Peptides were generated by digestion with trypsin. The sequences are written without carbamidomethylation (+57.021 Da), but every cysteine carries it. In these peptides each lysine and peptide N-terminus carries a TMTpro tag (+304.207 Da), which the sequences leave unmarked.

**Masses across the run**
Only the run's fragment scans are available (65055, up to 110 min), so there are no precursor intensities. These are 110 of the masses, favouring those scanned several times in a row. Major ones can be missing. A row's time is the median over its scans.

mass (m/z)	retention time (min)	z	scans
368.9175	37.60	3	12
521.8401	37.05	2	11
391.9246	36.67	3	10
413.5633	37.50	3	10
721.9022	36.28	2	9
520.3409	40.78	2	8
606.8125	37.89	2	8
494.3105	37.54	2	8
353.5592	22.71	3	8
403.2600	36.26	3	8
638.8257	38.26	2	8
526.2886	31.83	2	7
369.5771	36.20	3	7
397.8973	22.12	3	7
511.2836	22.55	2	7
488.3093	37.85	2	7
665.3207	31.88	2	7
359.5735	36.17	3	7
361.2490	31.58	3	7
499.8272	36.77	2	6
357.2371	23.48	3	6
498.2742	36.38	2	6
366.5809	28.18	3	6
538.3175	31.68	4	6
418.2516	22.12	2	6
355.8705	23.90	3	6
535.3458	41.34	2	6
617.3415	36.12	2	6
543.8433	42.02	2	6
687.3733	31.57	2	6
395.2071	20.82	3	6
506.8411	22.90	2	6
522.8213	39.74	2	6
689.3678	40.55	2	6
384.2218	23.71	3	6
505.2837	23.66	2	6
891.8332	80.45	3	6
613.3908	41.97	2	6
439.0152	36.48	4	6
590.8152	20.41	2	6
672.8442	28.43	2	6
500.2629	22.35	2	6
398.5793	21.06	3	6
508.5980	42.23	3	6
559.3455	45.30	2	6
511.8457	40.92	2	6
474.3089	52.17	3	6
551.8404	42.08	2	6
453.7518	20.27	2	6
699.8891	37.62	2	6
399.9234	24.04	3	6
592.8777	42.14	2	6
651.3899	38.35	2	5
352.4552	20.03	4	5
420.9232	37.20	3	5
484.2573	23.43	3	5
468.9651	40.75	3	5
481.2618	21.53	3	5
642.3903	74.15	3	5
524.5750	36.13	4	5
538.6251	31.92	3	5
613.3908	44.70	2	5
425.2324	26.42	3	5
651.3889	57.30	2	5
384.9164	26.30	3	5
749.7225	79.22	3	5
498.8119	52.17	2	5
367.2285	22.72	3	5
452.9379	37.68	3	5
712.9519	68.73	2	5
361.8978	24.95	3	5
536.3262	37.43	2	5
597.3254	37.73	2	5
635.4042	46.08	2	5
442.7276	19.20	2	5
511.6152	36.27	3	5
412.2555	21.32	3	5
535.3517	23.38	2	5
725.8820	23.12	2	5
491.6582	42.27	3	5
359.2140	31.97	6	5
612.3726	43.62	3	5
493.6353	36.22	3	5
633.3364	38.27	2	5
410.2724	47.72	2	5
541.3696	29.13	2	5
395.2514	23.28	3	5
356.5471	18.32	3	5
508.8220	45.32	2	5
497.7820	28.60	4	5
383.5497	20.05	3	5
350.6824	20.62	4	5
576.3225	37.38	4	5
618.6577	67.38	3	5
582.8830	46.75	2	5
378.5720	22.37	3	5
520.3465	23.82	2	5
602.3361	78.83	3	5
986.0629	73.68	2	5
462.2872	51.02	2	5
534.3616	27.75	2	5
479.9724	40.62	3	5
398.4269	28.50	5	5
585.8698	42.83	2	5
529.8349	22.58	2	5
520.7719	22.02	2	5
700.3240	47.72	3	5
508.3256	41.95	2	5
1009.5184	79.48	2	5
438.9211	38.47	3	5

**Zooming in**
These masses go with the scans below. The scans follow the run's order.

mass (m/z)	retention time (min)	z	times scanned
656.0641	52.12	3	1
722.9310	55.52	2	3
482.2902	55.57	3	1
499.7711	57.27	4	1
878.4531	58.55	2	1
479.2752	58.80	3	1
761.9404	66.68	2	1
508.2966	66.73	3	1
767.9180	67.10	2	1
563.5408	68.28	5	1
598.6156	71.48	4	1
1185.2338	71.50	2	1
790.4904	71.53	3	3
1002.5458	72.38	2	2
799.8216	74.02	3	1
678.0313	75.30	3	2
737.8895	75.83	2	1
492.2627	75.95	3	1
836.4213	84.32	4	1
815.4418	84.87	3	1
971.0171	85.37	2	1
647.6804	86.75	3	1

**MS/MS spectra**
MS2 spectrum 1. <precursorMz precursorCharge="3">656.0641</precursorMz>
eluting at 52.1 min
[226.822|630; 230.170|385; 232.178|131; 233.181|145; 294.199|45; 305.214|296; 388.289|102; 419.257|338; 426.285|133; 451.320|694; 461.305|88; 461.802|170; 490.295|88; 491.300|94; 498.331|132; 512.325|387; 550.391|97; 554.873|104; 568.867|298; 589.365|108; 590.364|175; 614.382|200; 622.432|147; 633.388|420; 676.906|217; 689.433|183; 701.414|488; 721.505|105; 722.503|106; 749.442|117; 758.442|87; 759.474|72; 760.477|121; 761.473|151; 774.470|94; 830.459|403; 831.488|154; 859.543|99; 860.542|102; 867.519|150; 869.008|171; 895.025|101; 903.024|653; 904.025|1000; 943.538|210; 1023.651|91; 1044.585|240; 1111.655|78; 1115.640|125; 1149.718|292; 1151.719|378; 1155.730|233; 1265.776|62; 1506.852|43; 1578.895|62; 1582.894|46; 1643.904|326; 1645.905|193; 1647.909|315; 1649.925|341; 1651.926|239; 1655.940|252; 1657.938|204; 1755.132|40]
Likeliest peptide: NKATIESYK, 99%
Assigned peaks:
ion	m/z
whole tag	305.214
b1	419.257
b2++	426.285
y1	451.320
b3++	461.802
b4++	512.325
b5++	568.867
y2	614.382
b6++	633.388
b7++	676.906
y3	701.414
b8-H2O++	749.442
b8++	758.442
y8++	774.470
y4	830.459
y5	943.538
b4	1023.651
y6	1044.585
y7	1115.640
b6	1265.776

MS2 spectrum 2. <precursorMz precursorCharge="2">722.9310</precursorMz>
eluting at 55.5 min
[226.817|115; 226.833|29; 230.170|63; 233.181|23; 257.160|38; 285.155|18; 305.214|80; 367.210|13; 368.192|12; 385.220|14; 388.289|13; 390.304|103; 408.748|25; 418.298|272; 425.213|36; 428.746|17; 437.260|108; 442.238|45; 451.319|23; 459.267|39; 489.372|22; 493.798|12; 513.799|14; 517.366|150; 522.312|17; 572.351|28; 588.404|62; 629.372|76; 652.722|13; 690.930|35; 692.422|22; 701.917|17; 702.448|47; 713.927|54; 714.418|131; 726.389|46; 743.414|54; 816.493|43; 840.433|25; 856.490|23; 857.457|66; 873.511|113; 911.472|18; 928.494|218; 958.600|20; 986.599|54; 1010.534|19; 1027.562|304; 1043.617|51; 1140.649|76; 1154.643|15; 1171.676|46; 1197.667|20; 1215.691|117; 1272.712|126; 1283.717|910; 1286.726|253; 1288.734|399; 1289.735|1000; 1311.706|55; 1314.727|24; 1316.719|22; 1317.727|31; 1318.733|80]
Likeliest peptide: LVANNGLGQVR, 99%
Assigned peaks:
ion	m/z
y2-NH3	257.160
internal VAN	285.155
whole tag	305.214
y3-NH3	385.220
a1	390.304
b1	418.298
y4-NH3	442.238
y4	459.267
a2	489.372
b2	517.366
y5	572.351
b3	588.404
y6	629.372
b4	702.448
precursor-H2O++	713.927
precursor-NH3++	714.418
y7-NH3	726.389
y7	743.414
b5	816.493
y8-NH3	840.433
b6-NH3	856.490
y8	857.457
b6	873.511
y9-NH3	911.472
y9	928.494
a7	958.600
b7	986.599
y10-NH3	1010.534
y10	1027.562
b8	1043.617
b9-NH3	1154.643
b9	1171.676

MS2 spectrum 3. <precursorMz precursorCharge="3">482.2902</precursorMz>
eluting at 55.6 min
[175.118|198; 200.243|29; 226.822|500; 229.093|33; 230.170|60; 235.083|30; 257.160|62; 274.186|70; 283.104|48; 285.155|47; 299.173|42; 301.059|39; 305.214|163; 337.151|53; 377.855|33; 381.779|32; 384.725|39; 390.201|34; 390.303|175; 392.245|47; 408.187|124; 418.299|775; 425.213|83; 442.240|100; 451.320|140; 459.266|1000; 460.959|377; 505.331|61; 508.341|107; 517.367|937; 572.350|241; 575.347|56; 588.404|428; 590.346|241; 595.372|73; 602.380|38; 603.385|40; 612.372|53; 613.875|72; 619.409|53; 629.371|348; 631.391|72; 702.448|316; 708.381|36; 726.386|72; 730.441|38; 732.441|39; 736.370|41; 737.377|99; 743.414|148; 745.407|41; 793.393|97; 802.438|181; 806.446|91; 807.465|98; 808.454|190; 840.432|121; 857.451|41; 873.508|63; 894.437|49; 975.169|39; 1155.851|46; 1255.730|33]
Same neutral mass as scan 2, at another charge and at about the same time. The peaks in common include scan 2's b3, b4, b6, y4, y5, y6, y7 and y8.
Likeliest peptide: LVANNGLGQVR, 99%
Assigned peaks:
ion	m/z
y1	175.118
internal NN	229.093
y2-NH3	257.160
y2	274.186
internal VAN	285.155
internal LGQ	299.173
whole tag	305.214
a1	390.303
b1	418.299
y4-NH3	442.240
y4	459.266
b2	517.367
y5	572.350
b3	588.404
y6	629.371
b4	702.448
y7-NH3	726.386
y7	743.414
y8-NH3	840.432
y8	857.451
b6	873.508

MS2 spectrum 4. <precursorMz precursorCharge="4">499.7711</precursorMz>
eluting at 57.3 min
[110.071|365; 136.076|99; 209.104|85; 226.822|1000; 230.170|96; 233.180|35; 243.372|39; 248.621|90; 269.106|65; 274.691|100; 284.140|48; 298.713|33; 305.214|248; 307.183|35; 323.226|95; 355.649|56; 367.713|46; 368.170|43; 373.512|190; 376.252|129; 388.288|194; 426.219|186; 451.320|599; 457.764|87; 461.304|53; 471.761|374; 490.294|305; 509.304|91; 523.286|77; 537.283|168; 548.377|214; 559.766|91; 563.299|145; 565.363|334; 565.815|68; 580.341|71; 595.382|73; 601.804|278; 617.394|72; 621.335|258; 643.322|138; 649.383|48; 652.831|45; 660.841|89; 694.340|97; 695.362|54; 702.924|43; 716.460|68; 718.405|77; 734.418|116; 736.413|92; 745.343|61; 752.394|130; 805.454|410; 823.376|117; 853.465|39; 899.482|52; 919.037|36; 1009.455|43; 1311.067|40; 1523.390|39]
Likeliest peptide: ANMLAHMETQNK, 99%
Assigned peaks:
ion	m/z
imm. H	110.071
internal AH	209.104
internal HM	269.106
whole tag	305.214
b1	376.252
y1	451.320
b6++	471.761
b2	490.294
b7++	537.283
y2	565.363
b8++	601.804
b3	621.335
b9-H2O++	643.322
b4	734.418
b5	805.454

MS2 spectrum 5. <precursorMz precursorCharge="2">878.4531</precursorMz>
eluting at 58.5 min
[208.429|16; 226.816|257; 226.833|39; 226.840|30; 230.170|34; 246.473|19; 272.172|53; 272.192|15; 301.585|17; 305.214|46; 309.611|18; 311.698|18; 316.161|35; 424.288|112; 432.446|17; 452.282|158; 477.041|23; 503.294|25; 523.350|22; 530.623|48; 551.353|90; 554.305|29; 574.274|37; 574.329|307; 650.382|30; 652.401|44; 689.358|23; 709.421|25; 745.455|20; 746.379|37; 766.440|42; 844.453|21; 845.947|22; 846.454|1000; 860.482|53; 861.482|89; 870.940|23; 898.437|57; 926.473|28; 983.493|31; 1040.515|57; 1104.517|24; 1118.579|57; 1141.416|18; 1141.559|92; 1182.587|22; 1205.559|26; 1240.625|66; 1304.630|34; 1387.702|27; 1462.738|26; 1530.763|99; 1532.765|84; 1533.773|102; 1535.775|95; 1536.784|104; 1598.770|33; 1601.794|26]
Likeliest peptide: FVTGGPM(ox)GDAGLTGR, 99%
Assigned peaks:
ion	m/z
whole tag	305.214
y3-NH3	316.161
a1	424.288
b1	452.282
y5	503.294
a2	523.350
b2	551.353
y6	574.329
b3	652.401
y7	689.358
b4	709.421
y8	746.379
b5	766.440
precursor-CH4SO++	846.454
y10-CH4SO	926.473
y11-CH4SO	983.493
y12-CH4SO	1040.515
y12	1104.517
b9-CH4SO	1118.579
y13-CH4SO	1141.559
b9	1182.587
y13	1205.559
y14-CH4SO	1240.625
y14	1304.630

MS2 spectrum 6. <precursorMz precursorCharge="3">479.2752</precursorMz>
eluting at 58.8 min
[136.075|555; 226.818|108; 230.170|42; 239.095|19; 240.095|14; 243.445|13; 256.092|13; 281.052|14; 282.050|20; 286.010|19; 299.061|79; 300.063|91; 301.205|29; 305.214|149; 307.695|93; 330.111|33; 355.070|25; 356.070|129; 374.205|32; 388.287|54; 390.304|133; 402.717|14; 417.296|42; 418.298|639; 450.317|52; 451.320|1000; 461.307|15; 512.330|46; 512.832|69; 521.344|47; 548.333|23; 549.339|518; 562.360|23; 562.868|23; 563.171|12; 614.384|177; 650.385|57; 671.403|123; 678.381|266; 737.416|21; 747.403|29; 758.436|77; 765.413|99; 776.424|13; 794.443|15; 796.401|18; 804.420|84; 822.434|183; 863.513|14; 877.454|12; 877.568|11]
Likeliest peptide: LMESGYK, 99%
Assigned peaks:
ion	m/z
imm. Y	136.075
whole tag	305.214
y2++	307.695
a1	390.304
b1	418.298
y1	451.320
a2	521.344
b2	549.339
y2	614.384
a3	650.385
y3	671.403
b3	678.381
a4	737.416
b4-H2O	747.403
y4	758.436
b4	765.413
a5	794.443
b5-H2O	804.420
b5	822.434

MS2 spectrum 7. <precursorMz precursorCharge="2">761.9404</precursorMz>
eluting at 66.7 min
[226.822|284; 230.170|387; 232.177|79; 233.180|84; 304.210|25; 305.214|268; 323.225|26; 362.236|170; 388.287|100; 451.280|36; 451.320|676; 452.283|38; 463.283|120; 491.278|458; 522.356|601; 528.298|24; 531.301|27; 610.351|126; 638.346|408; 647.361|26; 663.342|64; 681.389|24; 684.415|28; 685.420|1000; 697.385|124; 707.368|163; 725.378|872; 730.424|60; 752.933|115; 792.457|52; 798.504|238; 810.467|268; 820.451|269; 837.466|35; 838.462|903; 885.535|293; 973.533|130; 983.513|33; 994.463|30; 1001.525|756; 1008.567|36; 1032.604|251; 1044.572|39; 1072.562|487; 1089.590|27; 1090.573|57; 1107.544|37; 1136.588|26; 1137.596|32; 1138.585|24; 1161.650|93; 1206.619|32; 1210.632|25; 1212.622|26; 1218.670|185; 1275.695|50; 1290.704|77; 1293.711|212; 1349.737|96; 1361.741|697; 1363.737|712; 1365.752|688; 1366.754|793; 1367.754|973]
Likeliest peptide: GEFSIYAK, 99%
Assigned peaks:
ion	m/z
whole tag	305.214
b1	362.236
y1	451.320
a2	463.283
b2	491.278
y2	522.356
a3	610.351
b3	638.346
y3	685.420
a4	697.385
b4-H2O	707.368
b4	725.378
precursor-H2O++	752.933
y4	798.504
a5	810.467
b5-H2O	820.451
b5	838.462
y5	885.535
a6	973.533
b6-H2O	983.513
b6	1001.525
y6	1032.604
a7	1044.572
b7	1072.562
y7	1161.650

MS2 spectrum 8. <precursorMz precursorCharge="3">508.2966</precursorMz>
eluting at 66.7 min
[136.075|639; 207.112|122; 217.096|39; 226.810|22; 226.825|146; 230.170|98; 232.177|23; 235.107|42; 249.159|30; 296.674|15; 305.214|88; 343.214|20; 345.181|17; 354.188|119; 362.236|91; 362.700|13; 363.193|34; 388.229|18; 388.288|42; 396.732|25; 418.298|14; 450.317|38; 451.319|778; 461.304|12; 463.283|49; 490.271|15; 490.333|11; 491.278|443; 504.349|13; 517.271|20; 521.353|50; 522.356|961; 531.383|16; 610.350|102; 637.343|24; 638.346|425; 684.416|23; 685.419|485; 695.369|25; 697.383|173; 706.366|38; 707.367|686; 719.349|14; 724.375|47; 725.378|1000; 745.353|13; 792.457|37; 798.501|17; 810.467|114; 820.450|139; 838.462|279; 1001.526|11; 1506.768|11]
Same neutral mass as scan 7, in a different charge state and at about the same time. Recurring here: that scan's b3, b4, b5, b6, y1, y2, y3 and y4.
Likeliest peptide: GEFSIYAK, 99%
Assigned peaks:
ion	m/z
imm. Y	136.075
internal FS-CO	207.112
internal FS-H2O	217.096
internal FS	235.107
whole tag	305.214
y3++	343.214
b1	362.236
y1	451.319
a2	463.283
b2	491.278
y2-H2O	504.349
y2	522.356
a3	610.350
b3	638.346
y3	685.419
a4	697.383
b4-H2O	707.367
b4	725.378
y4	798.501
a5	810.467
b5-H2O	820.450
b5	838.462
b6	1001.526

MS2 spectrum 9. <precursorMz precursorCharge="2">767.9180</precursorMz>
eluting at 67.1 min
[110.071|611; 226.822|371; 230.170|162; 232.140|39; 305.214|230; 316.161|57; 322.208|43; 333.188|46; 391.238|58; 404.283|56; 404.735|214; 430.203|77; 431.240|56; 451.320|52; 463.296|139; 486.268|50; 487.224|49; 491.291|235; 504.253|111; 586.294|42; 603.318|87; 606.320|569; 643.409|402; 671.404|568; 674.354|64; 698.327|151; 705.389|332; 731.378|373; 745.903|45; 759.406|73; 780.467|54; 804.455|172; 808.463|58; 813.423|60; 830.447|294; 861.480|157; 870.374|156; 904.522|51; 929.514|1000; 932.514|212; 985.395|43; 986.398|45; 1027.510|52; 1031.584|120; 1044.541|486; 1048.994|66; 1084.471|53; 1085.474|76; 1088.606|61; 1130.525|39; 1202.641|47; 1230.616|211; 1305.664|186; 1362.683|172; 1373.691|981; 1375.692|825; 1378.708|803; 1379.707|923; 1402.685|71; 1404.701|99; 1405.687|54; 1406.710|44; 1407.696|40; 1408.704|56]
Likeliest peptide: WDVVGAVGNTGR, 99%
Assigned peaks:
ion	m/z
y2	232.140
whole tag	305.214
y3-NH3	316.161
y3	333.188
y4-NH3	430.203
a1	463.296
y5-NH3	487.224
b1	491.291
y5	504.253
y6-NH3	586.294
y6	603.318
b2	606.320
y7	674.354
b3	705.389
y8	731.378
precursor-NH3++	759.406
b4	804.455
y9-NH3	813.423
y9	830.447
b5	861.480
a6	904.522
y10	929.514
b6	932.514
y11-NH3	1027.510
b7	1031.584
y11	1044.541
b8	1088.606
b9	1202.641

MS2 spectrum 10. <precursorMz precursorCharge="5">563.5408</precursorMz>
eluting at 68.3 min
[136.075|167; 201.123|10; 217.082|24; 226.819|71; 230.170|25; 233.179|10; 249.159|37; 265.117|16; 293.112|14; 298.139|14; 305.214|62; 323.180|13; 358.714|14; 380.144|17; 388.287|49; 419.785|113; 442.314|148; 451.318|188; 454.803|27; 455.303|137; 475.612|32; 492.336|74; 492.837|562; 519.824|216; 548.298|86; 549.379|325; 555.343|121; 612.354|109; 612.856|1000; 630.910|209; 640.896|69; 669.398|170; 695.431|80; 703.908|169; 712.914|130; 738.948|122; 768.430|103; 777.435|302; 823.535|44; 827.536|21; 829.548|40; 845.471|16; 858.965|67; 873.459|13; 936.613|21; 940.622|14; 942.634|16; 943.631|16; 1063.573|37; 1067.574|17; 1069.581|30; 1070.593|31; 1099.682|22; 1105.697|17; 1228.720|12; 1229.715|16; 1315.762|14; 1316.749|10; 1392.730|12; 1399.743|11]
Likeliest peptide: TKAEADISEYITKK, 99%
Assigned peaks:
ion	m/z
imm. Y	136.075
internal IS	201.123
internal SE	217.082
internal EY-CO	265.117
internal EY	293.112
whole tag	305.214
internal SEY	380.144
b2++	419.785
y2++	442.314
y1	451.318
b3++	455.303
y3++	492.837
b4++	519.824
y4++	549.379
b5++	555.343
b6++	612.856
y5++	630.910
b7++	669.398
y6++	695.431
b8-H2O++	703.908
b8++	712.914
y7++	738.948
b9-H2O++	768.430
b9++	777.435
b10++	858.965

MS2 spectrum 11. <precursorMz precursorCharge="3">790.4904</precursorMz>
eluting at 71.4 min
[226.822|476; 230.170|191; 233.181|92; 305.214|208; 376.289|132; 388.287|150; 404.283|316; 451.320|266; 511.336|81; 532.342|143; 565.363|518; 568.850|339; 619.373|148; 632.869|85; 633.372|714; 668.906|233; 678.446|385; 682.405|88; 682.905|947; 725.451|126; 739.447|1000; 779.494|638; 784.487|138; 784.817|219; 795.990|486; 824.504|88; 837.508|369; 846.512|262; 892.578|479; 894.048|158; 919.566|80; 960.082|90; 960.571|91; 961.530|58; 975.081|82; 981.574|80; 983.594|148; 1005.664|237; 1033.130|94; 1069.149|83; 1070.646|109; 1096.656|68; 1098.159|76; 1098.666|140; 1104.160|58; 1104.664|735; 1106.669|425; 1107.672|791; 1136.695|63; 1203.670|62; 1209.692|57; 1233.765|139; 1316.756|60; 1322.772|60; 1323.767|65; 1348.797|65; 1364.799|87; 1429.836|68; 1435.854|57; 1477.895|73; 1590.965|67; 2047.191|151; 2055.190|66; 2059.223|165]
Likeliest peptide: VQGKDEVILTLNK, 99%
Assigned peaks:
ion	m/z
whole tag	305.214
a1	376.289
b1	404.283
y1	451.320
b4++	511.336
b2	532.342
y2	565.363
b5++	568.850
b6++	633.372
y3	678.446
b7++	682.905
b8++	739.447
y4	779.494
precursor-H2O+++	784.487
precursor-NH3+++	784.817
b9++	795.990
b10-H2O++	837.508
b10++	846.512
y5	892.578
b11-H2O++	894.048
y11++	919.566
b12++	960.082
y12-NH3++	975.081
y12++	983.594
y6	1005.664
b5	1136.695
y8	1233.765
y9	1348.797
b7	1364.799
b8	1477.895
b9	1590.965

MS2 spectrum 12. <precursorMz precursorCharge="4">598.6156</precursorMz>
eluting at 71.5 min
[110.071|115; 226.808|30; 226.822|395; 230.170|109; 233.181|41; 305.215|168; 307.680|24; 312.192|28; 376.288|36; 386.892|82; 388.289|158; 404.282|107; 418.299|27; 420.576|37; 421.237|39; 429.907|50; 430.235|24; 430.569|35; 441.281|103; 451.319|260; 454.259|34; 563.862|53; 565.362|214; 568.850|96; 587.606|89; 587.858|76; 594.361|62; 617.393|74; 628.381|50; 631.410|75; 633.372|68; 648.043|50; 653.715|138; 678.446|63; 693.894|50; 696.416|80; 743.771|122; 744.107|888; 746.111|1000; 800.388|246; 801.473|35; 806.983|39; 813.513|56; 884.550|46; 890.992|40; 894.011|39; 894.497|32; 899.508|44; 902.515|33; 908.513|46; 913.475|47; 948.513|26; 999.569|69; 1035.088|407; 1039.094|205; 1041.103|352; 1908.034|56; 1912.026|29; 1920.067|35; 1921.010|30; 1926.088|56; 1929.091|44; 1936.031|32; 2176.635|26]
Likeliest peptide: unidentified

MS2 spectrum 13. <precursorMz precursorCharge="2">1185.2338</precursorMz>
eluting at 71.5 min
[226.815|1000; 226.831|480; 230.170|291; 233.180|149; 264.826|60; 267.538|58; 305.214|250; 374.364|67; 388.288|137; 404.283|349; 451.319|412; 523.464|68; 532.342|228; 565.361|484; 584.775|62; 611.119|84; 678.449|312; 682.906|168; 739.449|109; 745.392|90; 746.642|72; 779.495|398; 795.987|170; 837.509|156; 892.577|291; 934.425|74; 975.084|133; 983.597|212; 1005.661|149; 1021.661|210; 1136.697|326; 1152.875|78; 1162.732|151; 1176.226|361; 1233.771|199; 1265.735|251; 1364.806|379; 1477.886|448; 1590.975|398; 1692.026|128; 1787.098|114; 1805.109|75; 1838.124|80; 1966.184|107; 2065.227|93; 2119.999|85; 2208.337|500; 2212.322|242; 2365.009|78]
The same neutral mass as scan 11, at another charge and at about the same time. Shared peaks include scan 11's y1, y2, y3, y4, y5, y6, y8 and y12++.
Likeliest peptide: VQGKDEVILTLNK, 99%
Assigned peaks:
ion	m/z
whole tag	305.214
b1	404.283
y1	451.319
b2	532.342
y2	565.361
y3	678.449
b7++	682.906
b8++	739.449
y4	779.495
b9++	795.987
b10-H2O++	837.509
y5	892.577
y12-NH3++	975.084
y12++	983.597
y6	1005.661
b4	1021.661
b5	1136.697
precursor-H2O++	1176.226
y8	1233.771
b6	1265.735
b7	1364.806
b8	1477.886
b9	1590.975
b10	1692.026
b11-H2O	1787.098
b11	1805.109
y11	1838.124
y12	1966.184

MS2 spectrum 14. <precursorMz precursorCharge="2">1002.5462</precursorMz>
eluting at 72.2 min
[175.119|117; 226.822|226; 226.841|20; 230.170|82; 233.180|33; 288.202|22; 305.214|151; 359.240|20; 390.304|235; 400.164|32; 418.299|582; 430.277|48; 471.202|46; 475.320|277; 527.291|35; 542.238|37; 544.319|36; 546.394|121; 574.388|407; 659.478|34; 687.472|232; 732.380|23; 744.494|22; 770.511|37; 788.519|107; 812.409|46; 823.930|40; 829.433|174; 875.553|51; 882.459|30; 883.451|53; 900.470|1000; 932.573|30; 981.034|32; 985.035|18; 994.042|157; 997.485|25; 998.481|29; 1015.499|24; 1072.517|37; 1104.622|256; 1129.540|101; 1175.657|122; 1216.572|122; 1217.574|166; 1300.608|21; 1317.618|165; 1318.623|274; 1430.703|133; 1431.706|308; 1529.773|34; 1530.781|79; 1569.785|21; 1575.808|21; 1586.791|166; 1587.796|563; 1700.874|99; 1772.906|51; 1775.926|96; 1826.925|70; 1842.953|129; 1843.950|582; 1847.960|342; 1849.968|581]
Likeliest peptide: IGVLTSGGDAPGMNAAIR, 99%
Assigned peaks:
ion	m/z
y1	175.119
y2	288.202
whole tag	305.214
y3	359.240
a1	390.304
internal PGMN	400.164
b1	418.299
y4	430.277
internal PGMNA	471.202
b2	475.320
y5-NH3	527.291
internal PGMNAA	542.238
y5	544.319
a3	546.394
b3	574.388
a4	659.478
b4	687.472
y7	732.380
b5-H2O	770.511
b5	788.519
y8-NH3	812.409
y8	829.433
b6	875.553
y9-NH3	883.451
y9	900.470
b7	932.573
y10-H2O	997.485
y10-H2O iso1	998.481
y10	1015.499
y11	1072.517
b9	1104.622
y12	1129.540
b10	1175.657
y13	1216.572
y13 iso1	1217.574
y14	1317.618
y15	1430.703
y16	1529.773
y17	1586.791

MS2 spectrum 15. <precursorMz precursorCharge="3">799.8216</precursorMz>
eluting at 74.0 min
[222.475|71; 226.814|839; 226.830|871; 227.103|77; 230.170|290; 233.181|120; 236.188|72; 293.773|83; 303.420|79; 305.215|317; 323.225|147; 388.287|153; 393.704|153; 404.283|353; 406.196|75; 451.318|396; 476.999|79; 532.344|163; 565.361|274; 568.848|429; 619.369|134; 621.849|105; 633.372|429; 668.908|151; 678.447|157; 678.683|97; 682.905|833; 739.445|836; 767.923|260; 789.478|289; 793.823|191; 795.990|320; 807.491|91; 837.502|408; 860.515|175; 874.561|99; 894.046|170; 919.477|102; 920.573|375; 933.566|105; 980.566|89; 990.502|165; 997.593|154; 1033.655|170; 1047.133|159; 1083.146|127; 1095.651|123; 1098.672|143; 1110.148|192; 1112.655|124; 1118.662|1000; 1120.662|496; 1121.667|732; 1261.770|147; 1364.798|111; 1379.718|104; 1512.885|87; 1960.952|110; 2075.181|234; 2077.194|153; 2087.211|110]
Against scan 13, this peptide measures about 27.99 Da heavier. Recurring here: that scan's b2, b7, b7++, b8++, b9++, y1, y2 and y3. Shifted by that mass, divided by the ion's charge: scan 13's y4 to 807.491, y5 to 920.573, y6 to 1033.655, y8 to 1261.770, y12++ to 997.593.
Likeliest peptide: VQGKDEVILT(fo)LNK, 90%
Assigned peaks:
ion	m/z
whole tag	305.215
b1	404.283
y1	451.318
b2	532.344
y2	565.361
b5++	568.848
b6++	633.372
y3	678.447
b7++	682.905
b8++	739.445
y4-H2O	789.478
precursor-H2O+++	793.823
b9++	795.990
y4	807.491
b10++	860.515
y5	920.573
y11++	933.566
y12++	997.593
y6	1033.655
y8	1261.770
b7	1364.798

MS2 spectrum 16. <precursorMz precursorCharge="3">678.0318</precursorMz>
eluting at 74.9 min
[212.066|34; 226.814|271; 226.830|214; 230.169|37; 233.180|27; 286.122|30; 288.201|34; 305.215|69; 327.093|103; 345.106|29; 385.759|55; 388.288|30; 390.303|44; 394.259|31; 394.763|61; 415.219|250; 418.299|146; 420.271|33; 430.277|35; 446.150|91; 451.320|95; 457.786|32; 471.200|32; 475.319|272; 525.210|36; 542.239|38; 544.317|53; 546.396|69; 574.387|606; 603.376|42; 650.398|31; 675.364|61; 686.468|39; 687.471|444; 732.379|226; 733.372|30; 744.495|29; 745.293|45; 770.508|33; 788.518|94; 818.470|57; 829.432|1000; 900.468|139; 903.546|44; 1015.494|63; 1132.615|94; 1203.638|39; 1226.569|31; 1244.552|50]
Against scan 14, this peptide measures about 28.00 Da heavier. The peaks in common include scan 14's b5, y2, y4, y5, y7, y8, y9 and y10. Moved by the same mass: that scan's b6 to 903.546, b9 to 1132.615, b10 to 1203.638, y13 to 1244.552.
Likeliest peptide: IGVLTS(fo)GGDAPGMNAAIR, 90%
Assigned peaks:
ion	m/z
internal PGM	286.122
y2	288.201
whole tag	305.215
internal S(fo)GGD	345.106
a1	390.303
y8++	415.219
b1	418.299
y4	430.277
internal PGMNA	471.200
b2	475.319
internal PGMNAA	542.239
y5	544.317
a3	546.396
b3	574.387
y6	675.364
b4	687.471
y7	732.379
b5-H2O	770.508
b5	788.518
y8	829.432
y9	900.468
b6	903.546
y10	1015.494
b9	1132.615
b10	1203.638
y13	1244.552

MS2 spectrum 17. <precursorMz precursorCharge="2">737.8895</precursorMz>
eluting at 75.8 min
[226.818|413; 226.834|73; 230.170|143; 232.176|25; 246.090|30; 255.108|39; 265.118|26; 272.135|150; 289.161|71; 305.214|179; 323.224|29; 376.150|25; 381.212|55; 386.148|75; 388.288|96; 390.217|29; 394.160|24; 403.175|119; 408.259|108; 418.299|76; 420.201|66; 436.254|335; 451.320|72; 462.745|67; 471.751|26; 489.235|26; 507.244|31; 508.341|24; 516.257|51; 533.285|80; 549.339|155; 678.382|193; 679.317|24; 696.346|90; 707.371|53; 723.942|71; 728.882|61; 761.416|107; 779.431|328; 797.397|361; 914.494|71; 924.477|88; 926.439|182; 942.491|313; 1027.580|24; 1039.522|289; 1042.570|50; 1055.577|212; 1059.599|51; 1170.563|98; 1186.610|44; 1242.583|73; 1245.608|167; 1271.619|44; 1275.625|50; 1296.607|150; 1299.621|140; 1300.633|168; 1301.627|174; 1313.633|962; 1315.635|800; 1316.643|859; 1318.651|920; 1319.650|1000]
Likeliest peptide: MIETYLMNR, 99%
Assigned peaks:
ion	m/z
y2-NH3	272.135
y2	289.161
whole tag	305.214
internal ETY-H2O	376.150
internal ETY	394.160
y3-NH3	403.175
a1	408.259
y3	420.201
b1	436.254
internal IETY	507.244
y4-NH3	516.257
y4	533.285
b2	549.339
b3	678.382
y5-NH3	679.317
y5	696.346
precursor-H2O++	728.882
b4-H2O	761.416
b4	779.431
y6	797.397
a5	914.494
b5-H2O	924.477
y7	926.439
b5	942.491
a6	1027.580
y8	1039.522
b6	1055.577
b7	1186.610

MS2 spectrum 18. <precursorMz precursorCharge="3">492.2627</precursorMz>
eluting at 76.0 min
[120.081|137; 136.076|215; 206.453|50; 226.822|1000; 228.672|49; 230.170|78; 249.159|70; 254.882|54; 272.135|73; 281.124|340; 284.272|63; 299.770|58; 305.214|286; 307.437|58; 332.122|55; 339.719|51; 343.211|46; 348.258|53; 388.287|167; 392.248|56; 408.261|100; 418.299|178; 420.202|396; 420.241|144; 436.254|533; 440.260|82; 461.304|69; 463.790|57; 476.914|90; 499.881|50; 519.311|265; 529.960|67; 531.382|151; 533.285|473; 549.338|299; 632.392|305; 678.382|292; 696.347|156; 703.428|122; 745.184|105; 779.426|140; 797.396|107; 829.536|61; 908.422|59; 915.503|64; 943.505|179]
The same neutral mass as scan 17, in a different charge state and at about the same time. The peaks in common include scan 17's b1, b2, b3, b4, y3, y4, y5 and y6.
Likeliest peptide: MIETYLMNR, 99%
Assigned peaks:
ion	m/z
imm. Y	136.076
y2-NH3	272.135
whole tag	305.214
a1	408.261
y3	420.202
b1	436.254
y4	533.285
b2	549.338
b3	678.382
y5	696.347
b4	779.426
y6	797.396
y7-H2O	908.422

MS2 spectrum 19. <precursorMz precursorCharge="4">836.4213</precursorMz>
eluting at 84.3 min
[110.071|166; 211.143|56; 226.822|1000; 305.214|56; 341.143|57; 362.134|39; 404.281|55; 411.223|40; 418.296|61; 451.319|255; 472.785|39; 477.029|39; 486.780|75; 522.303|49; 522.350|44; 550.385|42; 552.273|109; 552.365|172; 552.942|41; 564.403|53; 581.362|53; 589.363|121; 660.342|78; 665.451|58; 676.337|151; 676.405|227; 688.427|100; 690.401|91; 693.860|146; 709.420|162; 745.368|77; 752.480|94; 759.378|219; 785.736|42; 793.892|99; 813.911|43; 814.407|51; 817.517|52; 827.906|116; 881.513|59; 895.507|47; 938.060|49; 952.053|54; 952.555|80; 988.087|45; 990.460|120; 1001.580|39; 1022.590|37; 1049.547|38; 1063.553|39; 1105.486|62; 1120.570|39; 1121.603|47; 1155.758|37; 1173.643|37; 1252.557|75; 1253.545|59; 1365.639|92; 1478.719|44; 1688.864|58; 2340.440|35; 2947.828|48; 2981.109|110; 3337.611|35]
Likeliest peptide: VANVFHAGDGNMHPLILFDANEPGEFAR, 99%
Assigned peaks:
ion	m/z
imm. H	110.071
whole tag	305.214
internal NEP	341.143
b1	404.281
b6++	486.780
b7++	522.303
b13+++	552.273
b3	589.363
y6	676.337
b4	688.427
b11++	693.860
b12++	759.378
b13++	827.906
y9	990.460
y10	1105.486
y11	1252.557
y12	1365.639
y13	1478.719
y15	1688.864

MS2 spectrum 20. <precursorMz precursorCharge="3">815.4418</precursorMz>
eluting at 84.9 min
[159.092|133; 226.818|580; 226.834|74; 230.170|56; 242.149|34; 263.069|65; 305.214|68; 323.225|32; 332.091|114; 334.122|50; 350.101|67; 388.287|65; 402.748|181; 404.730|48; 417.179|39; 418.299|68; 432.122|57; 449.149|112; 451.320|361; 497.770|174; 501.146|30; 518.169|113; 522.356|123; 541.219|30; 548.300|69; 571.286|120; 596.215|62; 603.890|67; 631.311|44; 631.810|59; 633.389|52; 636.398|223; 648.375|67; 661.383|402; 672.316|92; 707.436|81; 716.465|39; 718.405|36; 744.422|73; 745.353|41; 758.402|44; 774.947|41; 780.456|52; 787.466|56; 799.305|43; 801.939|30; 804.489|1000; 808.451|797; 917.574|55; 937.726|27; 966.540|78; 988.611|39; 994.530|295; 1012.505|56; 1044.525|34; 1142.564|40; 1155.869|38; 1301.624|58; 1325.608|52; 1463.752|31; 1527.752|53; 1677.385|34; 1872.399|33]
Likeliest peptide: EGGIFWM(ox)DSLAIPANAK, 99%
Assigned peaks:
ion	m/z
imm. W	159.092
internal M(ox)D	263.069
whole tag	305.214
internal M(ox)DS-H2O	332.091
internal WM(ox)	334.122
internal M(ox)DS	350.101
y5++	402.748
internal WM(ox)D	449.149
y1	451.320
y2	522.356
b3	548.300
internal FWM(ox)D	596.215
a4	633.389
y3	636.398
b4	661.383
y4	707.436
a5	780.456
y5-NH3	787.466
y5	804.489
b5	808.451
y6	917.574
a6	966.540
y7	988.611
b6	994.530
b9-H2O	1325.608
b11-CH4SO	1463.752
b11	1527.752

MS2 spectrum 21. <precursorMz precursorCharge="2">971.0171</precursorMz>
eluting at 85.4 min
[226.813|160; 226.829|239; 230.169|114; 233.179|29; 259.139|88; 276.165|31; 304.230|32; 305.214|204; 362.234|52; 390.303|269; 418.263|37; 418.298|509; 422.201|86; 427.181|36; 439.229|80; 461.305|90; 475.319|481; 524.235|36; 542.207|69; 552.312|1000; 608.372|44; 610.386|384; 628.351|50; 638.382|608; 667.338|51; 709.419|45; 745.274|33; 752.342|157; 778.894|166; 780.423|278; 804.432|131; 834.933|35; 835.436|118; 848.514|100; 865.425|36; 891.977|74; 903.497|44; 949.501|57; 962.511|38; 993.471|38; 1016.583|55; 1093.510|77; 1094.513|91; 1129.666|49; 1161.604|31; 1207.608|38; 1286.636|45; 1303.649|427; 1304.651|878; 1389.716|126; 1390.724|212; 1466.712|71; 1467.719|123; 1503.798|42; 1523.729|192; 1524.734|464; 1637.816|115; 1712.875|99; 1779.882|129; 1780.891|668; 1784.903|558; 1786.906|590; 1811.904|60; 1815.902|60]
Likeliest peptide: LGYPITDD(-h2o)LDIYTR, 35%; or LGYPITD(-h2o)DLDIYTR, 25%; or LGYPIT(-h2o)DDLDIYTR, 25%
Positional isomers that this scan does not fully resolve.
Assigned peaks under the best match:
ion	m/z
y2-NH3	259.139
y2	276.165
whole tag	305.214
a1	390.303
b1	418.298
y3-NH3	422.201
internal ITDD(-h2o)	427.181
y3	439.229
b2	475.319
internal PITDD(-h2o)	524.235
y4	552.312
a3	610.386
b3	638.382
y5	667.338
y6	780.423
b5	848.514
y9	1093.510
y9 iso1	1094.513
b8	1161.604
y11	1303.649
b10	1389.716
b10 iso1	1390.724
y12	1466.712
y12 iso1	1467.719
y13	1523.729

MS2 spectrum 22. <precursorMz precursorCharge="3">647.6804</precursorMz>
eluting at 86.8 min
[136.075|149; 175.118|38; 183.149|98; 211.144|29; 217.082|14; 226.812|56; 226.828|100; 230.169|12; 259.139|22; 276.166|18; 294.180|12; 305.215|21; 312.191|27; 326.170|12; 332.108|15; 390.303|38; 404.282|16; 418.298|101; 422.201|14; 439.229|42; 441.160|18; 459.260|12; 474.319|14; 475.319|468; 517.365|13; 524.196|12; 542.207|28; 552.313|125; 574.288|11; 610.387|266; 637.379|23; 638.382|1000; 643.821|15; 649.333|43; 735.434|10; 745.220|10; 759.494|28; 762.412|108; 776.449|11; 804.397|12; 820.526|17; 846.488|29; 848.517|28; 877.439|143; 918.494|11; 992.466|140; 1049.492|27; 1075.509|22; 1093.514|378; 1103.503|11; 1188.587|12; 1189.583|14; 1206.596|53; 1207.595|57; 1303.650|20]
Likeliest peptide: LGYPITDDLD(-h2o)IYTR, 90%
Assigned peaks:
ion	m/z
imm. Y	136.075
y1	175.118
internal PI-CO	183.149
internal PI	211.144
internal TD	217.082
y2-NH3	259.139
y2	276.166
internal PIT-H2O	294.180
whole tag	305.215
internal PIT	312.191
internal TDD	332.108
a1	390.303
b1	418.298
y3-NH3	422.201
y3	439.229
internal DDLD(-h2o)	441.160
b2	475.319
y4	552.313
a3	610.387
b3	638.382
y11-NH3++	643.821
y5	649.333
b4	735.434
y6	762.412
a5	820.526
b5	848.517
y7	877.439
y8	992.466
y9-H2O	1075.509
y9	1093.514
y10-H2O	1188.587
y10-H2O iso1	1189.583
y10	1206.596
y10 iso1	1207.595
y11	1303.650

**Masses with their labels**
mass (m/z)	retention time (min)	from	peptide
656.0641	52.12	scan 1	NKATIESYK
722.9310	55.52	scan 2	LVANNGLGQVR
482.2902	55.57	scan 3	LVANNGLGQVR
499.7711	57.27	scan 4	ANMLAHMETQNK
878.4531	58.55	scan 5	FVTGGPM(ox)GDAGLTGR
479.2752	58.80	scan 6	LMESGYK
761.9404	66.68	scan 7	GEFSIYAK
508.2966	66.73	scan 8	GEFSIYAK
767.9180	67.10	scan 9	WDVVGAVGNTGR
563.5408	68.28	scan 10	TKAEADISEYITKK
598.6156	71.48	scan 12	no label
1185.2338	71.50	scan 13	VQGKDEVILTLNK
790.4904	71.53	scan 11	VQGKDEVILTLNK
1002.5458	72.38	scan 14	IGVLTSGGDAPGMNAAIR
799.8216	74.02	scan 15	VQGKDEVILT(fo)LNK
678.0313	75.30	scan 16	IGVLTS(fo)GGDAPGMNAAIR
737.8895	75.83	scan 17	MIETYLMNR
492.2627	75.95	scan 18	MIETYLMNR
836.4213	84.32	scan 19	VANVFHAGDGNMHPLILFDANEPGEFAR
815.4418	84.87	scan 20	EGGIFWM(ox)DSLAIPANAK
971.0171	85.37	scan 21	LGYPITDD(-h2o)LDIYTR (site uncertain)
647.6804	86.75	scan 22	LGYPITDDLD(-h2o)IYTR